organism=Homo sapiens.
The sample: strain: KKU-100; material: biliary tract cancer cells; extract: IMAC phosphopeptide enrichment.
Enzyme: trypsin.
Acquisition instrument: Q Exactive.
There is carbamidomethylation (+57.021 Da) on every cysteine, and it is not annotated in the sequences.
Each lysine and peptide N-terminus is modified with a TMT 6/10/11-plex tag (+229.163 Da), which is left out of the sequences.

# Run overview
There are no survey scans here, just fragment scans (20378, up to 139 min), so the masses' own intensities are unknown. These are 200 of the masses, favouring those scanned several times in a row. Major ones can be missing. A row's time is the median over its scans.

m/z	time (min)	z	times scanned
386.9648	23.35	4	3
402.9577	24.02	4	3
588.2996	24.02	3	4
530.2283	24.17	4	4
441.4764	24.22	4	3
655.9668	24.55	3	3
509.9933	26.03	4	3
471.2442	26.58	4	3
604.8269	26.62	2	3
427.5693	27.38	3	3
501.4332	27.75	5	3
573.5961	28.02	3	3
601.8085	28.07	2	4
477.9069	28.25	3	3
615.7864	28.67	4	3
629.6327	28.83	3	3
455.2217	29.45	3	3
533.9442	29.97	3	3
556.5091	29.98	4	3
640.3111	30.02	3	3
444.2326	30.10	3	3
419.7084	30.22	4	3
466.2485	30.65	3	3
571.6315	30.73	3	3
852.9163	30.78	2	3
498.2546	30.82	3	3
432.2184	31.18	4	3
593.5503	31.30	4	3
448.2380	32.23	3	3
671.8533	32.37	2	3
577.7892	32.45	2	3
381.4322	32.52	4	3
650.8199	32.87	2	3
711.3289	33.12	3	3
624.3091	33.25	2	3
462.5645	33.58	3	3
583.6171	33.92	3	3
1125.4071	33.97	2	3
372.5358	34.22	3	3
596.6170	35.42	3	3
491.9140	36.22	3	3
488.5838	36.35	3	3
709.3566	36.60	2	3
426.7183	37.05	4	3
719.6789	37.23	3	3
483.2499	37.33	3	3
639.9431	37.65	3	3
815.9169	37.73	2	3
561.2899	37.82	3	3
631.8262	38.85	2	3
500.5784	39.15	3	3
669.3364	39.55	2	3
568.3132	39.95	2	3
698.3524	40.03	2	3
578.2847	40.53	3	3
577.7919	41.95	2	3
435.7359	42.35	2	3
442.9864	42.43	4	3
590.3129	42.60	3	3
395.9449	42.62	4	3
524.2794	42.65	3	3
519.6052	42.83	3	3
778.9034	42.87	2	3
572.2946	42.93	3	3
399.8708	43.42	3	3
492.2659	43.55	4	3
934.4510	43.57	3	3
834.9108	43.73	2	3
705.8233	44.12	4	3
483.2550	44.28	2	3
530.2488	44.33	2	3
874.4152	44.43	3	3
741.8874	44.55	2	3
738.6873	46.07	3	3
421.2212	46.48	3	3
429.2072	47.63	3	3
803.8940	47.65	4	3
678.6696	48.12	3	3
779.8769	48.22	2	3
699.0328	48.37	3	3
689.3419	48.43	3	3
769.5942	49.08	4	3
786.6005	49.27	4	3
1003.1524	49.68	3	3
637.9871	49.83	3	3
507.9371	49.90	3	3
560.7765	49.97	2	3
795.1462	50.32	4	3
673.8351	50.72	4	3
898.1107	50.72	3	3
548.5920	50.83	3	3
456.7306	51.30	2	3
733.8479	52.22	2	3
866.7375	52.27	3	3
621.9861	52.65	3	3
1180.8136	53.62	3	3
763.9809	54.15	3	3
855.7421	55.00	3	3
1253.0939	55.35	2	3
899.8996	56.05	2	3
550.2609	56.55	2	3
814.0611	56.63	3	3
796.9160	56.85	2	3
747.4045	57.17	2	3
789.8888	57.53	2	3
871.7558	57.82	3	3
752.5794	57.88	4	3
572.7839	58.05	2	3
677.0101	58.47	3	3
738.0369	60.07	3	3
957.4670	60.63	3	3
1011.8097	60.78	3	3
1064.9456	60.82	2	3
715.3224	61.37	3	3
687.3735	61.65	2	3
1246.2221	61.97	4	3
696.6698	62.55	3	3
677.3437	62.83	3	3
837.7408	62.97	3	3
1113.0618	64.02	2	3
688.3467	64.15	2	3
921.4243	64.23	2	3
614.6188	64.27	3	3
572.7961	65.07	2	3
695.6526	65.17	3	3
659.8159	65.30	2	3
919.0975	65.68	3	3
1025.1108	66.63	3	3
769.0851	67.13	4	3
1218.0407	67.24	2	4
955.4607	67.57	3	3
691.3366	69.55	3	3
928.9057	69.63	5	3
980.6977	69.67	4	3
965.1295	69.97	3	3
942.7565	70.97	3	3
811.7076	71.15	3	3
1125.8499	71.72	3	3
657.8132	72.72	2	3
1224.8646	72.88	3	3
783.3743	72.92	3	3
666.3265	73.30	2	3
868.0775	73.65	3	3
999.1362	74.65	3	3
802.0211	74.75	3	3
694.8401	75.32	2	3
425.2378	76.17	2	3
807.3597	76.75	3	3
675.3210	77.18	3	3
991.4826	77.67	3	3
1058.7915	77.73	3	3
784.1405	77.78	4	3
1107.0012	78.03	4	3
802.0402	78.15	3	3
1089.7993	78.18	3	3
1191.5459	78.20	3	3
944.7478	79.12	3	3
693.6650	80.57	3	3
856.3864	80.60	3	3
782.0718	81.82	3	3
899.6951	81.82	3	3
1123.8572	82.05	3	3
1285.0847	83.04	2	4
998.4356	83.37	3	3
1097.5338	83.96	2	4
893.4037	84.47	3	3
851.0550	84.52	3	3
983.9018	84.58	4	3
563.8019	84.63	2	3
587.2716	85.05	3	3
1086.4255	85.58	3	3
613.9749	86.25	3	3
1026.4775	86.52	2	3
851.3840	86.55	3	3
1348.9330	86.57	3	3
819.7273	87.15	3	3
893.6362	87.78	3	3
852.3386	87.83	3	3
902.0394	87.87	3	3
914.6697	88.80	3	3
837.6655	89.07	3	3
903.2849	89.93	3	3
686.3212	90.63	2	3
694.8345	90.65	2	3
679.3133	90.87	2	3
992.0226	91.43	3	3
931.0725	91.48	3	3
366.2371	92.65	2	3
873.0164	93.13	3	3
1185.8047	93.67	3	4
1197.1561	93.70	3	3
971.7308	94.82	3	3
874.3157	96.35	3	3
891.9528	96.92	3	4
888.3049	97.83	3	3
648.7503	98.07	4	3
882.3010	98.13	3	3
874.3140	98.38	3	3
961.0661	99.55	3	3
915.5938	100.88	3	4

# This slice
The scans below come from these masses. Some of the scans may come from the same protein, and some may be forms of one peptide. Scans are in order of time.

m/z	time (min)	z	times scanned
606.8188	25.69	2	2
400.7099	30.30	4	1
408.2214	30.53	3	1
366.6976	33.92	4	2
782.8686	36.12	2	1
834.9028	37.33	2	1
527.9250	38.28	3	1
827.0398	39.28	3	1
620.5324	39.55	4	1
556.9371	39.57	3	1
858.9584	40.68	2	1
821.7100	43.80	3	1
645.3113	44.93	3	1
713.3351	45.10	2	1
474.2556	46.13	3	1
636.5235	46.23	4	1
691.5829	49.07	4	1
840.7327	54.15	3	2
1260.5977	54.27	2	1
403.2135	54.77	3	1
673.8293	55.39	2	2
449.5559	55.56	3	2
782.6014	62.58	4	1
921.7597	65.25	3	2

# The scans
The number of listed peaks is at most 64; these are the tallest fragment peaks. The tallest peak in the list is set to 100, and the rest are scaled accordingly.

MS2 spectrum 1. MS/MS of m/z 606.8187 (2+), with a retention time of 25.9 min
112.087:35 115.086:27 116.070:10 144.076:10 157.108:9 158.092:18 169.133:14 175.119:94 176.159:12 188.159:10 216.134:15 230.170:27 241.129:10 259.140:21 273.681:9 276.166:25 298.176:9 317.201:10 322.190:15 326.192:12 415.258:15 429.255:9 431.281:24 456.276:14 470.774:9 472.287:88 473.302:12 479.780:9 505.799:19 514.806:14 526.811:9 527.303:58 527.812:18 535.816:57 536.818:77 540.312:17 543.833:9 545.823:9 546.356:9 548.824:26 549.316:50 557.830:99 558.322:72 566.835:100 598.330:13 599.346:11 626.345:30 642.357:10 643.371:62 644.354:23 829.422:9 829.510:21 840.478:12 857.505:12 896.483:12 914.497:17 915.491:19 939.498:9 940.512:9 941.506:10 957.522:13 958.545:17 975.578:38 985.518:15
Possible sequences:
#1 SRTS[Phospho]PVTR	confident
Source protein: Serine/arginine repetitive matrix protein 2 (SRRM2, Q9UQ35)
Assigned peaks: {"112.087": "Imm-R-NH3", "157.108": "y1-H2O", "158.092": "y1-NH3", "175.119": "y1", "230.170": "intact tag", "259.140": "y2-NH3", "276.166": "y2", "298.176": "internal PVT", "317.201": "b1", "322.190": "b4-H3PO4²⁺", "456.276": "b2-NH3", "470.774": "b7-H3PO4²⁺", "472.287": "y4", "473.302": "b2", "546.356": "a3", "557.830": "parent-H3PO4²⁺", "642.357": "y6-H3PO4", "643.371": "b4-H3PO4"}

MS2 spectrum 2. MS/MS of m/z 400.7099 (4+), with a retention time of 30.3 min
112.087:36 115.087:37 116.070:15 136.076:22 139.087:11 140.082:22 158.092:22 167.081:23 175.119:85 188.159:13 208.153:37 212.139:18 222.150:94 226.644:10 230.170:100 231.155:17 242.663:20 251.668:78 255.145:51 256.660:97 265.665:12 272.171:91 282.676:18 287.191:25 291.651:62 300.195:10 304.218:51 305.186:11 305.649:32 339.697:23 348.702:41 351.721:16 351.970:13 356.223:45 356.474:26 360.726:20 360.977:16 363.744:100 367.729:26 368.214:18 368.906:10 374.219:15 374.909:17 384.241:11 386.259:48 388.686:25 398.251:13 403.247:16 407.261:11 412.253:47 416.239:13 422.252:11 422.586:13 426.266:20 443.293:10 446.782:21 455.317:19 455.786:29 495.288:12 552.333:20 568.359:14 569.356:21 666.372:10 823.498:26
Possible sequences:
#1 GRS[Phospho]PS[Phospho]PKPR	confident
Source protein: Serine/arginine repetitive matrix protein 2 (SRRM2, Q9UQ35)
Assigned peaks: {"112.087": "Imm-R-NH3", "158.092": "y1-NH3", "175.119": "y1", "222.150": "b2²⁺", "230.170": "intact tag", "255.145": "y2-NH3", "256.660": "b3-H3PO4²⁺", "272.171": "y2", "287.191": "b1", "305.186": "b4-H3PO4²⁺", "305.649": "b3²⁺", "363.744": "y4²⁺", "388.686": "b5-H3PO4²⁺", "398.251": "y5-H3PO4²⁺", "426.266": "b2-NH3", "443.293": "b2", "446.782": "y6-H3PO4²⁺"}

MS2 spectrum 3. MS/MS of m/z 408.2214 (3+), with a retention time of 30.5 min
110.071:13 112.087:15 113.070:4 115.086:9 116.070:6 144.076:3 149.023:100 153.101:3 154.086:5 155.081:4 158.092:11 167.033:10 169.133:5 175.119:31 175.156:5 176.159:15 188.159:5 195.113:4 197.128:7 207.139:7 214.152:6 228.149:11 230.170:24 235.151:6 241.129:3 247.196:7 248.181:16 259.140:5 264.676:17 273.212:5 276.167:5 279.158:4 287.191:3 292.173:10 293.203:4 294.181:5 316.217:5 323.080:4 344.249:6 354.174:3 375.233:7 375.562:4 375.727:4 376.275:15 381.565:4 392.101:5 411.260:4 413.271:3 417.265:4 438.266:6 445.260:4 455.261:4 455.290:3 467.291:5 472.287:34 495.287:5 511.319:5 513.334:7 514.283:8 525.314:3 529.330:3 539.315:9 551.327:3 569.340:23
Possible sequences:
#1 S[Phospho]RTPPVTR	leaning
#2 SRT[Phospho]PPVTR	doubtful
The doubt is over which residue is modified.
Source protein: Serine/arginine repetitive matrix protein 2 (SRRM2, Q9UQ35)
Assigned peaks under the best match: {"112.087": "Imm-R-NH3", "158.092": "y1-NH3", "175.119": "y1", "228.149": "b2-H3PO4²⁺", "230.170": "intact tag", "259.140": "y2-NH3", "276.167": "y2", "294.181": "internal PPV", "375.233": "y3", "375.562": "parent-H3PO4³⁺", "375.727": "b5-H3PO4²⁺", "455.261": "y4-NH3", "455.290": "b2-H3PO4", "472.287": "y4", "551.327": "y5-H2O", "569.340": "y5"}

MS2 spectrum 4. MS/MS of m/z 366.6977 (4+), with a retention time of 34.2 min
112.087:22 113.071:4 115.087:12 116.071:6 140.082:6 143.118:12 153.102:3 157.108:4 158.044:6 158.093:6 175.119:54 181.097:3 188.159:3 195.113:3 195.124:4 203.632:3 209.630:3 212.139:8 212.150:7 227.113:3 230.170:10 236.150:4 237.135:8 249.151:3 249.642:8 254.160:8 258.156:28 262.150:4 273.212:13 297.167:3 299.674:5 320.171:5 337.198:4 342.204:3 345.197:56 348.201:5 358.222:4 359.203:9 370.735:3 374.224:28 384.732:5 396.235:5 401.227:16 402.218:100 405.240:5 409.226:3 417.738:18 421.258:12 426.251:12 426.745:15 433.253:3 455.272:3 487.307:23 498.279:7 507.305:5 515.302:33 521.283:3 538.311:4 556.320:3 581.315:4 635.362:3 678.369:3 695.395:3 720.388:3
Possible sequences:
#1 DGLPRT[Phospho]PSRR	confident
Source protein: Serine/arginine repetitive matrix protein 2 (SRRM2, Q9UQ35)
Assigned peaks: {"112.087": "Imm-R-NH3", "157.108": "y1-H2O", "158.093": "y1-NH3", "175.119": "y1", "209.630": "y3²⁺", "230.170": "intact tag", "249.151": "y4-H2O²⁺", "249.642": "y4-NH3²⁺", "254.160": "internal PR", "258.156": "y4²⁺", "299.674": "y5-H3PO4²⁺", "342.204": "parent-H3PO4⁴⁺", "345.197": "b1", "374.224": "a2", "384.732": "b5²⁺", "401.227": "y3-NH3", "402.218": "b2", "426.251": "b6-H3PO4²⁺", "487.307": "a3", "498.279": "y4-NH3", "515.302": "b3"}

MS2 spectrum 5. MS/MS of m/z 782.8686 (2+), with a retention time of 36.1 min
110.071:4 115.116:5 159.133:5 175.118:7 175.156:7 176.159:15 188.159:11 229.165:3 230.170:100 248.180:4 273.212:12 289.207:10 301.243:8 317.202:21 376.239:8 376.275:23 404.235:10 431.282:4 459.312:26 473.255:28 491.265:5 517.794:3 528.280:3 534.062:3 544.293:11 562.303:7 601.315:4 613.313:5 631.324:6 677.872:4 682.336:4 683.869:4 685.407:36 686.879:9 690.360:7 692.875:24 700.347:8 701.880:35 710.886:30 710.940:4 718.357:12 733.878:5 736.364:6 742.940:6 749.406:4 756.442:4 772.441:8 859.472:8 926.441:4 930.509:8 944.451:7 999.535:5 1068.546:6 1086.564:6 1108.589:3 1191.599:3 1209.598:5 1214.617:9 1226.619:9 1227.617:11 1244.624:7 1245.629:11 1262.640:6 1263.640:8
Possible sequences:
#1 SSSASS[Phospho]PEM[Oxidation]K	tentative
#2 SSSAS[Phospho]SPEM[Oxidation]K	tentative
The doubt is over which residue is modified.
Source protein: Serine/arginine repetitive matrix protein 2 (SRRM2, Q9UQ35)
Assigned peaks under the best match: {"230.170": "intact tag", "289.207": "a1", "317.202": "b1", "376.239": "a2", "376.275": "y1", "404.235": "b2", "459.312": "y2-CH4SO", "473.255": "b3-H2O", "491.265": "b3", "544.293": "b4-H2O", "562.303": "b4", "631.324": "b5-H2O", "685.407": "y4-CH4SO", "718.357": "b6-H3PO4", "733.878": "parent-H3PO4²⁺", "749.406": "y4", "944.451": "b8-H3PO4"}

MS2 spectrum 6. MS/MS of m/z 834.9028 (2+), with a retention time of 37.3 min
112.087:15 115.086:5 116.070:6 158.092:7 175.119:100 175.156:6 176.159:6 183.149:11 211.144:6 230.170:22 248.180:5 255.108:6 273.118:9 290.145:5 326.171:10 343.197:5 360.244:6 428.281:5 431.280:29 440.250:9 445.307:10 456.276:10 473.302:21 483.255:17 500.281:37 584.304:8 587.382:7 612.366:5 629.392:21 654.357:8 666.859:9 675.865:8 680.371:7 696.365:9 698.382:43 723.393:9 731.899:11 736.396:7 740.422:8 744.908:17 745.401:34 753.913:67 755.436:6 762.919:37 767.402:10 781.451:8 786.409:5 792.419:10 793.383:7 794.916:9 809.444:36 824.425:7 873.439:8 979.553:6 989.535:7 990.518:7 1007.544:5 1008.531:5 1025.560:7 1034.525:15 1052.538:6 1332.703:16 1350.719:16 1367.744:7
Possible sequences:
#1 SRPSM[Oxidation]S[Phospho]PTPLDR	fairly confident
#2 SRPS[Phospho]M[Oxidation]SPTPLDR	doubtful
The doubt is over which residue is modified.
Source protein: Serine/arginine repetitive matrix protein 2 (SRRM2, Q9UQ35)
Assigned peaks under the best match: {"112.087": "Imm-R-NH3", "158.092": "y1-NH3", "175.119": "y1", "230.170": "intact tag", "273.118": "y2-NH3", "290.145": "y2", "326.171": "internal PLD", "445.307": "a2", "456.276": "b2-NH3", "473.302": "b2", "483.255": "y4-NH3", "500.281": "y4", "584.304": "y5-NH3", "680.371": "y6-H2O", "698.382": "y6", "740.422": "b5-CH4SO", "767.402": "y7-H3PO4", "786.409": "b5-H2O", "873.439": "b6-H3PO4"}

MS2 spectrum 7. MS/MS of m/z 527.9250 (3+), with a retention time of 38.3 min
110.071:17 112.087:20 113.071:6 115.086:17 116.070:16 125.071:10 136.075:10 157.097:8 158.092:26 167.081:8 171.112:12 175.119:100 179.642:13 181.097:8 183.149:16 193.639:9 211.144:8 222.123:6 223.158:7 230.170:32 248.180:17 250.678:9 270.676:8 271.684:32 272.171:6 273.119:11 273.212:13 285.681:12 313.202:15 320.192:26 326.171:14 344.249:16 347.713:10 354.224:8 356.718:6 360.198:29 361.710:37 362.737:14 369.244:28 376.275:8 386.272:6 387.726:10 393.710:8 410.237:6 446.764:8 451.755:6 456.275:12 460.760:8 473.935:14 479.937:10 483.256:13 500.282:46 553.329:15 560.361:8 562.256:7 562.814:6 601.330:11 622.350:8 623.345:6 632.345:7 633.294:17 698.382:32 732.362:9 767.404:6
Against scan 6, this peptide measures about 87.04 Da lighter. Recurring here: that scan's y1, y4 and y6. Moved by the same mass: scan 6's b2 to 386.272 (b1 here).
Possible sequences:
#1 RPSM[Oxidation]S[Phospho]PTPLDR	confident
Source protein: Serine/arginine repetitive matrix protein 2 (SRRM2, Q9UQ35)
Assigned peaks: {"112.087": "Imm-R-NH3", "158.092": "y1-NH3", "175.119": "y1", "193.639": "b1²⁺", "230.170": "intact tag", "273.119": "y2-NH3", "285.681": "b3²⁺", "326.171": "internal PLD", "386.272": "b1", "393.710": "b5-H3PO4²⁺", "483.256": "y4-NH3", "500.282": "y4", "553.329": "b3-NH3", "601.330": "y5", "698.382": "y6", "767.404": "y7-H3PO4"}

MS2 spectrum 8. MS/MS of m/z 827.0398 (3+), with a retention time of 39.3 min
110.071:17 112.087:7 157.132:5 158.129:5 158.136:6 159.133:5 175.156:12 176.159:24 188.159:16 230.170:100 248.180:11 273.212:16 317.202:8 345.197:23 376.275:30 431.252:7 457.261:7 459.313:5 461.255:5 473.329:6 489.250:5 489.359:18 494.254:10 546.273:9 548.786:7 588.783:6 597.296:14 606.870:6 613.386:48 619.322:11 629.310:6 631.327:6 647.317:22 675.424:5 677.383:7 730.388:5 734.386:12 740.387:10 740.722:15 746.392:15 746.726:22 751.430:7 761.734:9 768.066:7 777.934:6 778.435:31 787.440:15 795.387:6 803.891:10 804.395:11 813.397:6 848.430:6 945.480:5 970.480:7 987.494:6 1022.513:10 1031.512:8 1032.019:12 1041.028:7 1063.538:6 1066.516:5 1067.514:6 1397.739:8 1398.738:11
Possible sequences:
#1 DGSGTPSRHS[Phospho]LSGSS[Phospho]PGM[Oxidation]K	tentative
#2 DGSGTPSRHS[Phospho]LS[Phospho]GSSPGM[Oxidation]K	doubtful
#3 DGSGTPSRHS[Phospho]LSGS[Phospho]SPGM[Oxidation]K	doubtful
The doubt is over which residue is modified.
Source protein: Serine/arginine repetitive matrix protein 2 (SRRM2, Q9UQ35), if the peptide is right
Assigned peaks under the best match: {"110.071": "Imm-H", "112.087": "Imm-R-NH3", "230.170": "intact tag", "317.202": "a1", "345.197": "b1", "376.275": "y1", "459.313": "y2-CH4SO", "461.255": "a3", "489.250": "b3", "494.254": "b8²⁺", "546.273": "b4", "597.296": "b10-H3PO4²⁺", "613.386": "y4-CH4SO", "619.322": "a5", "629.310": "b5-H2O", "647.317": "b5", "677.383": "y4", "813.397": "b7-H2O", "970.480": "b8-NH3", "987.494": "b8"}

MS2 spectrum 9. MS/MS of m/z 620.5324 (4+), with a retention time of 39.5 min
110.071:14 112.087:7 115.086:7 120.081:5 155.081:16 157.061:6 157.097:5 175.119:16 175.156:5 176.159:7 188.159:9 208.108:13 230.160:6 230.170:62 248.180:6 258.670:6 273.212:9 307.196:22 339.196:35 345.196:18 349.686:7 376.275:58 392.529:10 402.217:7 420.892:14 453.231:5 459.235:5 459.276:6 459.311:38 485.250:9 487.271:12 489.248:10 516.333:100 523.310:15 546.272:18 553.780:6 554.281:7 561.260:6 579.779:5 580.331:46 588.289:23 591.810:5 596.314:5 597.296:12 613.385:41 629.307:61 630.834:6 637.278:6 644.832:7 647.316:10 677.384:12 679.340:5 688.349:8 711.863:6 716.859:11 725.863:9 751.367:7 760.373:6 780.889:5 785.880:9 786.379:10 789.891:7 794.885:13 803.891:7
Possible sequences:
#1 DGSGTPS[Phospho]RHSLSGSS[Phospho]PGM[Oxidation]K	doubtful
#2 DGSGT[Phospho]PSRHSLSGSS[Phospho]PGM[Oxidation]K	doubtful
#3 DGSGTPS[Phospho]RHSLSGS[Phospho]SPGM[Oxidation]K	doubtful
#4 DGSGT[Phospho]PSRHSLSGS[Phospho]SPGM[Oxidation]K	doubtful
The doubt is over which residue is modified.
Source protein: Serine/arginine repetitive matrix protein 2 (SRRM2, Q9UQ35), if the peptide is right
Assigned peaks under the best match: {"110.071": "Imm-H", "112.087": "Imm-R-NH3", "230.170": "intact tag", "307.196": "y4-CH4SO²⁺", "339.196": "y4²⁺", "345.196": "b1", "376.275": "y1", "402.217": "b2", "459.311": "y2-CH4SO", "485.250": "b8-H3PO4²⁺", "489.248": "b3", "516.333": "y3-CH4SO", "523.310": "y2", "546.272": "b4", "553.780": "b9-H3PO4²⁺", "554.281": "b9-H3PO4²⁺ isotope", "580.331": "y3", "597.296": "b10-H3PO4²⁺", "613.385": "y4-CH4SO", "629.307": "b5-H2O", "637.278": "b10-H2O²⁺", "647.316": "b5", "677.384": "y4", "725.863": "b13-H3PO4²⁺"}

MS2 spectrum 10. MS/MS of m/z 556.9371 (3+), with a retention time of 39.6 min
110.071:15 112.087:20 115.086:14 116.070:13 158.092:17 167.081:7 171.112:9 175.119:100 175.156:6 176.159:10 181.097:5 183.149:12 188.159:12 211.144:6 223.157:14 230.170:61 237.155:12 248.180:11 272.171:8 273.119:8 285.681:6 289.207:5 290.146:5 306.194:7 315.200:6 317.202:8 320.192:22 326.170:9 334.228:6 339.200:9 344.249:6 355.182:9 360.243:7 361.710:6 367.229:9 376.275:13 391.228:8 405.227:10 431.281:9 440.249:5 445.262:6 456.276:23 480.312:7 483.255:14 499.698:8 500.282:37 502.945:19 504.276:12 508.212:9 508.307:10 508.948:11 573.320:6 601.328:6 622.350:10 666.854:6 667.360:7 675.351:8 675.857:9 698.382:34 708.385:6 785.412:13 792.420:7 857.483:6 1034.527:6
Same neutral mass as scan 6, at another charge, but 2 min later. A modification may sit on another residue here, which would move the fragments between the two sites. Shared peaks include that scan's y1, y2, y4 and y6.
Possible sequences:
#1 SRPS[Phospho]M[Oxidation]SPTPLDR	confident
Source protein: Serine/arginine repetitive matrix protein 2 (SRRM2, Q9UQ35)
Assigned peaks: {"112.087": "Imm-R-NH3", "158.092": "y1-NH3", "175.119": "y1", "230.170": "intact tag", "237.155": "b2²⁺", "273.119": "y2-NH3", "285.681": "b3²⁺", "289.207": "a1", "290.146": "y2", "317.202": "b1", "320.192": "b4-H3PO4²⁺", "326.170": "internal PLD", "456.276": "b2-NH3", "483.255": "y4-NH3", "500.282": "y4", "601.328": "y5", "698.382": "y6", "785.412": "y7"}

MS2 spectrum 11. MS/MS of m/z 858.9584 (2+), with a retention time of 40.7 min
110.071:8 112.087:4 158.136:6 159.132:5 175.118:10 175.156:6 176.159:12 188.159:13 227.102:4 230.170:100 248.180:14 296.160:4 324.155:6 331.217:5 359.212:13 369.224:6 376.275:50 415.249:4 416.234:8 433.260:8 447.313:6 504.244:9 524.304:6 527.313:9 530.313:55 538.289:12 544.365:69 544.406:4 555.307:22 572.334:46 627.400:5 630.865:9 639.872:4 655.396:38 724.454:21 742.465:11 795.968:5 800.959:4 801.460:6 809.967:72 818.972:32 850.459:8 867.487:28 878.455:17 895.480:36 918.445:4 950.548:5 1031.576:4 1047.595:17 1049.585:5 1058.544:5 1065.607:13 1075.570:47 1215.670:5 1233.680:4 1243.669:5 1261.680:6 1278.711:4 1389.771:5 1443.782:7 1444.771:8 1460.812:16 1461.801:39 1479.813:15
Possible sequences:
#1 EGRPPEPT[Phospho]PAK	confident
Source protein: Serine/arginine repetitive matrix protein 2 (SRRM2, Q9UQ35)
Assigned peaks: {"112.087": "Imm-R-NH3", "227.102": "internal PE", "230.170": "intact tag", "324.155": "internal PPE", "331.217": "a1", "359.212": "b1", "376.275": "y1", "416.234": "b2", "447.313": "y2", "524.304": "y8-H3PO4²⁺", "538.289": "b8-H3PO4²⁺", "544.365": "y3", "555.307": "b3-NH3", "572.334": "b3", "627.400": "y4-H3PO4", "630.865": "y10-H3PO4²⁺", "724.454": "y5-H3PO4", "809.967": "parent-H3PO4²⁺", "867.487": "a6", "878.455": "b6-NH3", "895.480": "b6", "950.548": "y7-H3PO4", "1047.595": "y8-H3PO4", "1075.570": "b8-H3PO4", "1243.669": "b10-H3PO4"}

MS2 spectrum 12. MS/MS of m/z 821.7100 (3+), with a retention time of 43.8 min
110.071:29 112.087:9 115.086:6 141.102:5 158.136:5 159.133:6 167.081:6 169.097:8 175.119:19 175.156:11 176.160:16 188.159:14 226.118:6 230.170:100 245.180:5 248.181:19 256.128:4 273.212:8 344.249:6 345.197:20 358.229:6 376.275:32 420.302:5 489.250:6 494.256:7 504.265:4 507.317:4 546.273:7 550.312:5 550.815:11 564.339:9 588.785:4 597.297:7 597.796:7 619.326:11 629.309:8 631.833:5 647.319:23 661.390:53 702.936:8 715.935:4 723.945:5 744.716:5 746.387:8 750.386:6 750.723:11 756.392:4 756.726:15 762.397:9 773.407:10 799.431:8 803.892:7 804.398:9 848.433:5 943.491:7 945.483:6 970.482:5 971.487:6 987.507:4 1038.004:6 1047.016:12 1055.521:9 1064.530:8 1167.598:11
Possible sequences:
#1 DGSGTPSRHS[Phospho]LSGSS[Phospho]PGMK	tentative
#2 DGSGTPSRHS[Phospho]LS[Phospho]GSSPGMK	doubtful
#3 DGSGTPSRHS[Phospho]LSGS[Phospho]SPGMK	doubtful
#4 DGSGTPSRHSLSGS[Phospho]S[Phospho]PGMK	doubtful
The doubt is over which residue is modified.
Source protein: Serine/arginine repetitive matrix protein 2 (SRRM2, Q9UQ35)
Assigned peaks under the best match: {"110.071": "Imm-H", "112.087": "Imm-R-NH3", "230.170": "intact tag", "256.128": "internal GTP", "345.197": "b1", "376.275": "y1", "489.250": "b3", "494.256": "b8²⁺", "507.317": "y2", "546.273": "b4", "564.339": "y3", "597.297": "b10-H3PO4²⁺", "597.796": "b10-H3PO4²⁺ isotope", "619.326": "a5", "629.309": "b5-H2O", "647.319": "b5", "661.390": "y4", "970.482": "b8-NH3", "987.507": "b8"}

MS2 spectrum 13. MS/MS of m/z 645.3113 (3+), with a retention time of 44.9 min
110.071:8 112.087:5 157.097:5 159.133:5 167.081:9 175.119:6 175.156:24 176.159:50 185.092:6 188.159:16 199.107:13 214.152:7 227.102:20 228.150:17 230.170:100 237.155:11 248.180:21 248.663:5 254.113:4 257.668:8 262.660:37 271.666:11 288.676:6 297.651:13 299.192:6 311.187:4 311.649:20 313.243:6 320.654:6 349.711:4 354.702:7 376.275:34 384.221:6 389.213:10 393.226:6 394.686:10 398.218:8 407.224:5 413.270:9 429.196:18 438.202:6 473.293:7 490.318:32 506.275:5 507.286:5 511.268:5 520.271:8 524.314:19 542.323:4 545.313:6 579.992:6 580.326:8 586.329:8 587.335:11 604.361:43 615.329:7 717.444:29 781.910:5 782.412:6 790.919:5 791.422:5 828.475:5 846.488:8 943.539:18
Possible sequences:
#1 S[Phospho]RSPSS[Phospho]PELNNK	tentative
#2 S[Phospho]RSPS[Phospho]SPELNNK	doubtful
#3 SRS[Phospho]PSS[Phospho]PELNNK	doubtful
The doubt is over which residue is modified.
Source protein: Serine/arginine repetitive matrix protein 2 (SRRM2, Q9UQ35)
Assigned peaks under the best match: {"112.087": "Imm-R-NH3", "228.150": "b2-H3PO4²⁺", "230.170": "intact tag", "271.666": "b3-H3PO4²⁺", "311.649": "b3-H2O²⁺", "320.654": "b3²⁺", "376.275": "y1", "473.293": "y2-NH3", "490.318": "y2", "542.323": "b3-H3PO4", "587.335": "y3-NH3", "604.361": "y3", "717.444": "y4", "828.475": "y5-H2O", "846.488": "y5", "943.539": "y6"}

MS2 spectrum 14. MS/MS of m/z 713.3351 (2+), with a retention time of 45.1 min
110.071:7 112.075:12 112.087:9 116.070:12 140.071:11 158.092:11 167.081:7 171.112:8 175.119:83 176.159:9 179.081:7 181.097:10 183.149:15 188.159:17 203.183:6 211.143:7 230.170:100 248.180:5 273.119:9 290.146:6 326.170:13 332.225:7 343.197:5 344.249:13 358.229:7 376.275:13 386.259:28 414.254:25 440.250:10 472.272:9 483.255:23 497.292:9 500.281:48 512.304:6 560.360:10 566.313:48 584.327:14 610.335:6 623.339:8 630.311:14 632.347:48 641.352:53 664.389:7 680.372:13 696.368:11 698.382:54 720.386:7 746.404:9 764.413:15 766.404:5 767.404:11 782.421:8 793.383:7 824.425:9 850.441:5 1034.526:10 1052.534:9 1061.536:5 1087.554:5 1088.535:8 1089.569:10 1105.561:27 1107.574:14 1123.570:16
Relative to scan 7, this peptide measures about 156.10 Da lighter. The peaks in common include that scan's y1, y4 and y6.
Possible sequences:
#1 PSM[Oxidation]S[Phospho]PTPLDR	confident
Source protein: Serine/arginine repetitive matrix protein 2 (SRRM2, Q9UQ35)
Assigned peaks: {"112.087": "Imm-R-NH3", "158.092": "y1-NH3", "175.119": "y1", "230.170": "intact tag", "273.119": "y2-NH3", "290.146": "y2", "326.170": "internal PLD", "386.259": "a2", "414.254": "b2", "483.255": "y4-NH3", "497.292": "b3-CH4SO", "500.281": "y4", "630.311": "b4-H3PO4", "680.372": "y6-H2O", "698.382": "y6", "767.404": "y7-H3PO4"}

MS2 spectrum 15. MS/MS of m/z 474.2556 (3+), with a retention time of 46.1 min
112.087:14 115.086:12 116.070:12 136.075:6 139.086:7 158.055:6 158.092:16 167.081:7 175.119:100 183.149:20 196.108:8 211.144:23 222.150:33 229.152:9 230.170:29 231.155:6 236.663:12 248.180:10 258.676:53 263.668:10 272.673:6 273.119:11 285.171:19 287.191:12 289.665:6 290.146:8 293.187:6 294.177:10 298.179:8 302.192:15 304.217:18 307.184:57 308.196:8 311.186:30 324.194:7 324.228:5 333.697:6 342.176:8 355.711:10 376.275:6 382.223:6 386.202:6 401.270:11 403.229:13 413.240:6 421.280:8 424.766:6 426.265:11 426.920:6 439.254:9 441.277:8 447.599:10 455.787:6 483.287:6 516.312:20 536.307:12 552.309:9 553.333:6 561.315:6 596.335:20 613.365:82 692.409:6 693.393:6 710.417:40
Possible sequences:
#1 GRTS[Phospho]PPLLDR	fairly confident
#2 GRT[Phospho]SPPLLDR	doubtful
The doubt is over which residue is modified.
Source protein: Serine/arginine repetitive matrix protein 2 (SRRM2, Q9UQ35)
Assigned peaks under the best match: {"112.087": "Imm-R-NH3", "158.092": "y1-NH3", "175.119": "y1", "183.149": "internal PL-CO", "211.144": "internal PL", "222.150": "b2²⁺", "230.170": "intact tag", "263.668": "b3-H2O²⁺", "272.673": "b3²⁺", "273.119": "y2-NH3", "287.191": "b1", "290.146": "y2", "298.179": "y5-H2O²⁺", "307.184": "y5²⁺", "308.196": "internal PPL", "324.228": "internal PLL", "355.711": "y6²⁺", "386.202": "y3-NH3", "403.229": "y3", "421.280": "internal PPLL", "426.265": "b2-NH3", "439.254": "internal PLLD", "516.312": "y4", "536.307": "internal PPLLD", "596.335": "y5-NH3", "613.365": "y5", "692.409": "y6-H2O", "693.393": "y6-NH3", "710.417": "y6"}

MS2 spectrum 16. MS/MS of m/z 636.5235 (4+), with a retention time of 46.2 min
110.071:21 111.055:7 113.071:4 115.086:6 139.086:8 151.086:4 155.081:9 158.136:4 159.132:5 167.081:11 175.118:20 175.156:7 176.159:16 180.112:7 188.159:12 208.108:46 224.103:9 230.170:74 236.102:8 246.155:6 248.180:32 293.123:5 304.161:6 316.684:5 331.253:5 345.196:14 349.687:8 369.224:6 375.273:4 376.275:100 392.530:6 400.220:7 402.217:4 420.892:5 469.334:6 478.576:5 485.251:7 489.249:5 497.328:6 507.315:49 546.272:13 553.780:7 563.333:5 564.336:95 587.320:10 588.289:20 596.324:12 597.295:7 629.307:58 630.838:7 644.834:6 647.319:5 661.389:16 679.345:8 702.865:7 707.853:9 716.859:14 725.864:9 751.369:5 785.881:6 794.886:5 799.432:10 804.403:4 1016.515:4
Possible sequences:
#1 DGSGTPS[Phospho]RHSLSGS[Phospho]S[Phospho]PGMK	tentative
#2 DGSGT[Phospho]PSRHSLSGS[Phospho]S[Phospho]PGMK	doubtful
#3 DGSGTPS[Phospho]RHSLS[Phospho]GSS[Phospho]PGMK	doubtful
#4 DGSGT[Phospho]PSRHSLS[Phospho]GSS[Phospho]PGMK	doubtful
The doubt is over which residue is modified.
Source protein: Serine/arginine repetitive matrix protein 2 (SRRM2, Q9UQ35)
Assigned peaks under the best match: {"110.071": "Imm-H", "155.081": "internal PG", "230.170": "intact tag", "345.196": "b1", "376.275": "y1", "402.217": "b2", "485.251": "b8-H3PO4²⁺", "489.249": "b3", "507.315": "y2", "546.272": "b4", "553.780": "b9-H3PO4²⁺", "564.336": "y3", "597.295": "b10-H3PO4²⁺", "629.307": "b5-H2O", "647.319": "b5", "661.389": "y4", "725.864": "b13-H3PO4²⁺"}

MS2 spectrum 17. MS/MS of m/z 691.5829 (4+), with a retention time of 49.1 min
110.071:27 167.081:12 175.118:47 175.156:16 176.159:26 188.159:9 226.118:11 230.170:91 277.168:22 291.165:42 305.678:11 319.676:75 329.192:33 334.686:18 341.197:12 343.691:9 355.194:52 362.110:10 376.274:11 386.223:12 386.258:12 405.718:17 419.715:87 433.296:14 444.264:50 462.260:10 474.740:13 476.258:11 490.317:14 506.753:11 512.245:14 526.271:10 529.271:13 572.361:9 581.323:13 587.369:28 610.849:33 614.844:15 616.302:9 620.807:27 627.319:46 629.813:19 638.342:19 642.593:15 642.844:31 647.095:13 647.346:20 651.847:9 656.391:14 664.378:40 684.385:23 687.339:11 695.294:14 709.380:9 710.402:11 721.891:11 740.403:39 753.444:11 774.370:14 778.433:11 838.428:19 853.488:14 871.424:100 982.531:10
Possible sequences:
#1 S[Phospho]RSGSS[Phospho]QELDVKPSASPQER	doubtful
#2 SRSGS[Phospho]S[Phospho]QELDVKPSASPQER	doubtful
#3 SRS[Phospho]GSS[Phospho]QELDVKPSASPQER	doubtful
#4 S[Phospho]RSGS[Phospho]SQELDVKPSASPQER	doubtful
The doubt is over which residue is modified.
Source protein: Serine/arginine repetitive matrix protein 2 (SRRM2, Q9UQ35)
Assigned peaks under the best match: {"175.118": "y1", "230.170": "intact tag", "343.691": "b5-H3PO4²⁺", "512.245": "y4-NH3", "529.271": "y4", "614.844": "y9²⁺", "616.302": "y5", "664.378": "y10²⁺", "687.339": "y6", "721.891": "y11²⁺", "774.370": "y7", "778.433": "y12²⁺", "871.424": "y8"}

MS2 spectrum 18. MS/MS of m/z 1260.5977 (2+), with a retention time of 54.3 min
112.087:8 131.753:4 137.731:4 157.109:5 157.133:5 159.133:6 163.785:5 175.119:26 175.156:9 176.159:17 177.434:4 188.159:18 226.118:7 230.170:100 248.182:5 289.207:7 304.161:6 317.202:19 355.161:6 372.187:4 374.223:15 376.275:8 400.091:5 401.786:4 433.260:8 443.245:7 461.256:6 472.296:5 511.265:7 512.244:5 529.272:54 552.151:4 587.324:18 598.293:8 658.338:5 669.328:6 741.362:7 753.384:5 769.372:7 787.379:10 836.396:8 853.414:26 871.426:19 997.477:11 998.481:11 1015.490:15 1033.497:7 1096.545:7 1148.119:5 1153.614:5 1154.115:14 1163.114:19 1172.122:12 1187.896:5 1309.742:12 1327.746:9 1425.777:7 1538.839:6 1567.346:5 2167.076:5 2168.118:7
Possible sequences:
#1 SGSS[Phospho]QELDVKPSAS[Phospho]PQER	fairly confident
#2 SGS[Phospho]SQELDVKPSAS[Phospho]PQER	doubtful
The doubt is over which residue is modified.
Source protein: Serine/arginine repetitive matrix protein 2 (SRRM2, Q9UQ35)
Assigned peaks under the best match: {"112.087": "Imm-R-NH3", "157.109": "y1-H2O", "175.119": "y1", "230.170": "intact tag", "289.207": "a1", "304.161": "y2", "317.202": "b1", "355.161": "internal PQE", "374.223": "b2", "433.260": "a3", "443.245": "b3-H2O", "461.256": "b3", "511.265": "y4-H2O", "512.244": "y4-NH3", "529.272": "y4", "598.293": "y5-H3PO4", "658.338": "b5-H3PO4", "669.328": "y6-H3PO4", "787.379": "b6-H3PO4", "853.414": "y8-H3PO4", "1015.490": "b8-H3PO4", "1309.742": "y10-H3PO4"}

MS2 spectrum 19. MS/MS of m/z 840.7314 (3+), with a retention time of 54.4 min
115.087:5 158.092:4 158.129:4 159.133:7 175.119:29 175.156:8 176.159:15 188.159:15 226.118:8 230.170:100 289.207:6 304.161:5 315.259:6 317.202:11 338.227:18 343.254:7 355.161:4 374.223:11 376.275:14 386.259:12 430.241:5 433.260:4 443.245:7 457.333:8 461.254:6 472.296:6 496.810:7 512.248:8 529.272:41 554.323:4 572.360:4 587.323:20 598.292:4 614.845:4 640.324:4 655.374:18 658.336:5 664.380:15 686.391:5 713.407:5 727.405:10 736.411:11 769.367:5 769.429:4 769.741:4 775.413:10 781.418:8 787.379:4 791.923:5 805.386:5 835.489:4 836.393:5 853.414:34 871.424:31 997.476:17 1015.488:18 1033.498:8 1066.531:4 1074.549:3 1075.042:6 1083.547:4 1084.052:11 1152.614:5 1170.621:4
The same neutral mass as scan 18, at another charge and at about the same time. Recurring here: that scan's b1, b2, b3, y1, y2 and y4.
Possible sequences:
#1 SGSS[Phospho]QELDVKPSAS[Phospho]PQER	fairly confident
#2 SGS[Phospho]SQELDVKPSAS[Phospho]PQER	doubtful
The doubt is over which residue is modified.
Source protein: Serine/arginine repetitive matrix protein 2 (SRRM2, Q9UQ35)
Assigned peaks under the best match: {"158.092": "y1-NH3", "175.119": "y1", "230.170": "intact tag", "289.207": "a1", "304.161": "y2", "317.202": "b1", "355.161": "internal PQE", "374.223": "b2", "433.260": "a3", "443.245": "b3-H2O", "461.254": "b3", "512.248": "y4-NH3", "529.272": "y4", "572.360": "internal DVK", "598.292": "y5-H3PO4", "655.374": "y10-H3PO4²⁺", "658.336": "b5-H3PO4", "736.411": "b10-H3PO4²⁺", "769.429": "y12-H3PO4²⁺", "787.379": "b6-H3PO4", "853.414": "y8-H3PO4", "1015.488": "b8-H3PO4"}

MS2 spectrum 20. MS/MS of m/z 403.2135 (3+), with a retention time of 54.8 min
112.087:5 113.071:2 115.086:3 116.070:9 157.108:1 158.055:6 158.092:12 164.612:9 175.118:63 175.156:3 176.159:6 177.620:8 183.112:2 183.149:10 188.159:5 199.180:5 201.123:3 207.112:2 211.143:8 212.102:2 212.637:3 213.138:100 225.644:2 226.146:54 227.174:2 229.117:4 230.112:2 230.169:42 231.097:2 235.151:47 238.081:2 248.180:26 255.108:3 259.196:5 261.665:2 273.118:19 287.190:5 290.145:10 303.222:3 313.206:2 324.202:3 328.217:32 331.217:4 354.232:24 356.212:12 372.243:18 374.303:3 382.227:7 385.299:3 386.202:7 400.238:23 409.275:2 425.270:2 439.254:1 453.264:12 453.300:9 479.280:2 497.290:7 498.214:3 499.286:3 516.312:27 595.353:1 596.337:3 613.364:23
Relative to scan 15, the neutral mass is about 213.13 Da lighter. Shared peaks include scan 15's y1, y2, y4 and y5.
Possible sequences:
#1 TS[Phospho]PPLLDR	confident
Source protein: Serine/arginine repetitive matrix protein 2 (SRRM2, Q9UQ35)
Assigned peaks: {"112.087": "Imm-R-NH3", "157.108": "y1-H2O", "158.092": "y1-NH3", "175.118": "y1", "230.169": "intact tag", "273.118": "y2-NH3", "290.145": "y2", "303.222": "a1", "331.217": "b1", "386.202": "y3-NH3", "400.238": "b2-H3PO4", "439.254": "internal PLLD", "497.290": "b3-H3PO4", "498.214": "b2", "499.286": "y4-NH3", "516.312": "y4", "595.353": "y5-H2O", "596.337": "y5-NH3", "613.364": "y5"}

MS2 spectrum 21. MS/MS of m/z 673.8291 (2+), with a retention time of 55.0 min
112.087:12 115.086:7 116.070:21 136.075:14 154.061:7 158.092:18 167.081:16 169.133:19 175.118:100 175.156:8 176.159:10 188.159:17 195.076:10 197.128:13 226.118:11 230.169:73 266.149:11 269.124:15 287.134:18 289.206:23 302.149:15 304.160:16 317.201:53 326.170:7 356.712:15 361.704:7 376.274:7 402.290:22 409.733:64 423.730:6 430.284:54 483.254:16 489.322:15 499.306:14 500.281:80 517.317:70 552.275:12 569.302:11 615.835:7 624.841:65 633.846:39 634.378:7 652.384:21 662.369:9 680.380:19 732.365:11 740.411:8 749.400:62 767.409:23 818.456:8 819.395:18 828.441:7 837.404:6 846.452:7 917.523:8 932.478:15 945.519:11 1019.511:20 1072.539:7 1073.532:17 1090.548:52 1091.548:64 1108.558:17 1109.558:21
Possible sequences:
#1 SLSYS[Phospho]PVER	confident
Source protein: Serine/arginine repetitive matrix protein 2 (SRRM2, Q9UQ35)
Assigned peaks: {"112.087": "Imm-R-NH3", "136.075": "Imm-Y", "158.092": "y1-NH3", "169.133": "internal PV-CO", "175.118": "y1", "197.128": "internal PV", "230.169": "intact tag", "287.134": "y2-NH3", "289.206": "a1", "304.160": "y2", "317.201": "b1", "326.170": "internal PVE", "402.290": "a2", "430.284": "b2", "483.254": "y4-NH3", "489.322": "a3", "499.306": "b3-H2O", "500.281": "y4", "517.317": "b3", "569.302": "y5-H3PO4", "624.841": "parent-H3PO4²⁺", "652.384": "a4", "662.369": "b4-H2O", "680.380": "b4", "732.365": "y6-H3PO4", "749.400": "b5-H3PO4", "819.395": "y7-H3PO4", "846.452": "b6-H3PO4", "932.478": "y8-H3PO4", "945.519": "b7-H3PO4"}

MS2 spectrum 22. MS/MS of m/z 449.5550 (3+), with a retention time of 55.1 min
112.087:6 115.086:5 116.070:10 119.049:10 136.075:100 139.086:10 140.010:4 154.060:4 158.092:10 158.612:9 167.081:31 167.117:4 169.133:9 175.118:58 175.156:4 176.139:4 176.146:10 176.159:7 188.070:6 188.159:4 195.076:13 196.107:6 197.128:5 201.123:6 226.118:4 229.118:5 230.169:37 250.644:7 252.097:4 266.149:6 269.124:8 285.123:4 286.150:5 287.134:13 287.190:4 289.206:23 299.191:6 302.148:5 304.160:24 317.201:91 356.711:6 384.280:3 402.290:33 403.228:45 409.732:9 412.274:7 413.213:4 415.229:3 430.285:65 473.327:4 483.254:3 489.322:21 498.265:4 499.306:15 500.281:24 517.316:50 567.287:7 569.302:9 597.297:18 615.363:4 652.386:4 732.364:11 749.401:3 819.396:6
The same neutral mass as scan 21, at another charge and at about the same time. Shared peaks include scan 21's b1, b2, b3, y1, y2 and y4.
Possible sequences:
#1 SLSYS[Phospho]PVER	confident
Source protein: Serine/arginine repetitive matrix protein 2 (SRRM2, Q9UQ35)
Assigned peaks: {"112.087": "Imm-R-NH3", "136.075": "Imm-Y", "158.092": "y1-NH3", "169.133": "internal PV-CO", "175.118": "y1", "197.128": "internal PV", "201.123": "internal LS", "229.118": "internal VE", "230.169": "intact tag", "250.644": "y4²⁺", "286.150": "y2-H2O", "287.134": "y2-NH3", "289.206": "a1", "304.160": "y2", "317.201": "b1", "402.290": "a2", "403.228": "y3", "412.274": "b2-H2O", "430.285": "b2", "483.254": "y4-NH3", "489.322": "a3", "499.306": "b3-H2O", "500.281": "y4", "517.316": "b3", "569.302": "y5-H3PO4", "732.364": "y6-H3PO4", "749.401": "b5-H3PO4", "819.396": "y7-H3PO4"}

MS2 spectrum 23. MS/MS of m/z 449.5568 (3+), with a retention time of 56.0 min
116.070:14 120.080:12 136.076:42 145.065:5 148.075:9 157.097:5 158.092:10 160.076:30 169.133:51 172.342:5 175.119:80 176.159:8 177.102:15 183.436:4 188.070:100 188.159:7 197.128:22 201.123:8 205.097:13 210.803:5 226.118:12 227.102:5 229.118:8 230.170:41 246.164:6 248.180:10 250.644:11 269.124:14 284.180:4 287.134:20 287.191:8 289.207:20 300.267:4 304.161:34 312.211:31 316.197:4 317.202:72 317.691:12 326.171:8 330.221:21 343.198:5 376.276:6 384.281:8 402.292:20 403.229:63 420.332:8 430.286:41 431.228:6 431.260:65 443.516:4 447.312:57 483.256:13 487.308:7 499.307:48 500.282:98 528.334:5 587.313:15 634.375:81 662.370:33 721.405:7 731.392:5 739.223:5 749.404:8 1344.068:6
Same neutral mass as scan 21, at another charge. A modification may sit on another residue here, which would move the fragments between the two sites. Recurring here: scan 21's b1, b2, y1, y2 and y4.
Possible sequences:
#1 SLS[Phospho]YSPVER	confident
Source protein: Serine/arginine repetitive matrix protein 2 (SRRM2, Q9UQ35)
Assigned peaks: {"136.076": "Imm-Y", "158.092": "y1-NH3", "169.133": "internal PV-CO", "175.119": "y1", "197.128": "internal PV", "201.123": "internal VE-CO", "229.118": "internal VE", "230.170": "intact tag", "250.644": "y4²⁺", "287.134": "y2-NH3", "289.207": "a1", "304.161": "y2", "317.202": "b1", "326.171": "internal PVE", "402.292": "a2", "403.229": "y3", "430.286": "b2", "483.256": "y4-NH3", "499.307": "b3-H3PO4", "500.282": "y4", "587.313": "y5", "662.370": "b4-H3PO4", "749.404": "b5-H3PO4"}

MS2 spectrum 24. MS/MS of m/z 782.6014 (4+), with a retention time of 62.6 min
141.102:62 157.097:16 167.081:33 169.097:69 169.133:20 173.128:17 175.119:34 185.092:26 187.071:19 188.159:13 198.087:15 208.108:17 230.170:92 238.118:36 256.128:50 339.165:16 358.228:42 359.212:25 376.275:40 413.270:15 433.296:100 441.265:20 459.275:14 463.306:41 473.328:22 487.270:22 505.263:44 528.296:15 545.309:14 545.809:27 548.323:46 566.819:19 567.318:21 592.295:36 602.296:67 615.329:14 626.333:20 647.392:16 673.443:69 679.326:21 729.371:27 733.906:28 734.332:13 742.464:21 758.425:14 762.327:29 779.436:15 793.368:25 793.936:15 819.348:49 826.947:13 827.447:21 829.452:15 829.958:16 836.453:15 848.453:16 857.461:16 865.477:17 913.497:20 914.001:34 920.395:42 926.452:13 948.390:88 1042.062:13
Possible sequences:
#1 AGM[Oxidation]SSNQS[Phospho]ISS[Phospho]PVLDAVPRTPS[Phospho]RER	doubtful
#2 AGM[Oxidation]SSNQS[Phospho]ISSPVLDAVPRT[Phospho]PS[Phospho]RER	doubtful
#3 AGM[Oxidation]SSNQS[Phospho]IS[Phospho]S[Phospho]PVLDAVPRTPSRER	doubtful
#4 AGM[Oxidation]SSNQSISS[Phospho]PVLDAVPRT[Phospho]PS[Phospho]RER	doubtful
The doubt is over which residue is modified.
Source protein: Serine/arginine repetitive matrix protein 2 (SRRM2, Q9UQ35), if the peptide is right
Assigned peaks under the best match: {"175.119": "y1", "230.170": "intact tag", "358.228": "b2", "441.265": "b3-CH4SO", "505.263": "b3", "528.296": "b4-CH4SO", "592.295": "b4", "615.329": "b5-CH4SO", "626.333": "y5-H3PO4", "679.326": "b5", "729.371": "b6-CH4SO", "793.368": "b6"}

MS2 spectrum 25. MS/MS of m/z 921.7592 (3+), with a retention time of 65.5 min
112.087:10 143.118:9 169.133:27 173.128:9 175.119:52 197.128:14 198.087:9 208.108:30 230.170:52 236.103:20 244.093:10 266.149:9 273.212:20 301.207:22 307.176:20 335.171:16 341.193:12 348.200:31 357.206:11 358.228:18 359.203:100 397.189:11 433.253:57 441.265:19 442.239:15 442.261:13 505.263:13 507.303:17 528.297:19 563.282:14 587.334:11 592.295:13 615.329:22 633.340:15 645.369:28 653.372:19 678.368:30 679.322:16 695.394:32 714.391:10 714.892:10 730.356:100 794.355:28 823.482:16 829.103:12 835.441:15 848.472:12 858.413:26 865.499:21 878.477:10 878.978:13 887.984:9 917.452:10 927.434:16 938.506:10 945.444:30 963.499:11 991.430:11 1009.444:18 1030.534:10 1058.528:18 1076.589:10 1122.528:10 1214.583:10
Possible sequences:
#1 AGM[Oxidation]SSNQSISS[Phospho]PVLDAVPRT[Phospho]PSR as its M+1 isotope	tentative
#2 AGM[Oxidation]SSNQSIS[Phospho]SPVLDAVPRT[Phospho]PSR as its M+1 isotope	doubtful
#3 AGM[Oxidation]SSNQS[Phospho]ISSPVLDAVPRT[Phospho]PSR as its M+1 isotope	doubtful
The doubt is over which residue is modified.
Source protein: Serine/arginine repetitive matrix protein 2 (SRRM2, Q9UQ35), if the peptide is right
Assigned peaks under the best match: {"112.087": "Imm-R-NH3", "175.119": "y1", "230.170": "intact tag", "273.212": "a1", "301.207": "b1", "341.193": "y3-H2O", "348.200": "y6-H3PO4²⁺", "358.228": "b2", "359.203": "y3", "397.189": "y6²⁺", "433.253": "y8-H3PO4²⁺", "441.265": "b3-CH4SO", "442.239": "y4-H3PO4", "505.263": "b3", "528.297": "b4-CH4SO", "592.295": "b4", "615.329": "b5-CH4SO", "645.369": "y12-H3PO4²⁺", "679.322": "b5", "695.394": "y6-H3PO4", "865.499": "y8-H3PO4", "991.430": "b8-NH3"}

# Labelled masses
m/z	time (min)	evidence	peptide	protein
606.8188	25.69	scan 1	SRTS[Phospho]PVTR	SRRM2
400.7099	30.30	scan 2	GRS[Phospho]PS[Phospho]PKPR	SRRM2
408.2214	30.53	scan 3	S[Phospho]RTPPVTR (site uncertain)	SRRM2
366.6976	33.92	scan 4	DGLPRT[Phospho]PSRR	SRRM2
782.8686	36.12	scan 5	SSSASS[Phospho]PEM[Oxidation]K (site uncertain)	SRRM2
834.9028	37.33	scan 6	SRPSM[Oxidation]S[Phospho]PTPLDR (site uncertain)	SRRM2
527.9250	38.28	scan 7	RPSM[Oxidation]S[Phospho]PTPLDR	SRRM2
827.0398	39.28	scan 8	DGSGTPSRHS[Phospho]LSGSS[Phospho]PGM[Oxidation]K (only a guess)	SRRM2, if the peptide is right
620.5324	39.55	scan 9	DGSGTPS[Phospho]RHSLSGSS[Phospho]PGM[Oxidation]K (only a guess)	SRRM2, if the peptide is right
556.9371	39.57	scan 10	SRPS[Phospho]M[Oxidation]SPTPLDR	SRRM2
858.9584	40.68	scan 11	EGRPPEPT[Phospho]PAK	SRRM2
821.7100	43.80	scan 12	DGSGTPSRHS[Phospho]LSGSS[Phospho]PGMK (site uncertain)	SRRM2
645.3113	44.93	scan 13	S[Phospho]RSPSS[Phospho]PELNNK (site uncertain)	SRRM2
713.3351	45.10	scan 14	PSM[Oxidation]S[Phospho]PTPLDR	SRRM2
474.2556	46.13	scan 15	GRTS[Phospho]PPLLDR (site uncertain)	SRRM2
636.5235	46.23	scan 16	DGSGTPS[Phospho]RHSLSGS[Phospho]S[Phospho]PGMK (site uncertain)	SRRM2
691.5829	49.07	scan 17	S[Phospho]RSGSS[Phospho]QELDVKPSASPQER (site uncertain)	SRRM2
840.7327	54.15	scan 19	SGSS[Phospho]QELDVKPSAS[Phospho]PQER (site uncertain)	SRRM2
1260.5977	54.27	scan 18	SGSS[Phospho]QELDVKPSAS[Phospho]PQER (site uncertain)	SRRM2
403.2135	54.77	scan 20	TS[Phospho]PPLLDR	SRRM2
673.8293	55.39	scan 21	SLSYS[Phospho]PVER	SRRM2
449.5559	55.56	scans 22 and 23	SLSYS[Phospho]PVER	SRRM2
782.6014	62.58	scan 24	AGM[Oxidation]SSNQS[Phospho]ISS[Phospho]PVLDAVPRTPS[Phospho]RER (only a guess)	SRRM2, if the peptide is right
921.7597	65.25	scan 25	AGM[Oxidation]SSNQSISS[Phospho]PVLDAVPRT[Phospho]PSR as its M+1 isotope (uncertain)	SRRM2, if the peptide is right

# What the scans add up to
- Scans 1, 2, 3, 4, 5, 6, 7, 10, 11, 12, 13, 14, 15, 16, 17, 18, 19, 20, 21, 22 and 23: 16 peptides of Serine/arginine repetitive matrix protein 2 (SRRM2, Q9UQ35). These scans cover residues 1419-1438, 1449-1467, 1497-1508, 1537-1556, 1760-1768, 1925-1932, 1984-1991, 2118-2129, 2395-2404, 2592-2602 and 2690-2698 of its 2752 residues. Scans 8, 9, 24 and 25 may belong here too.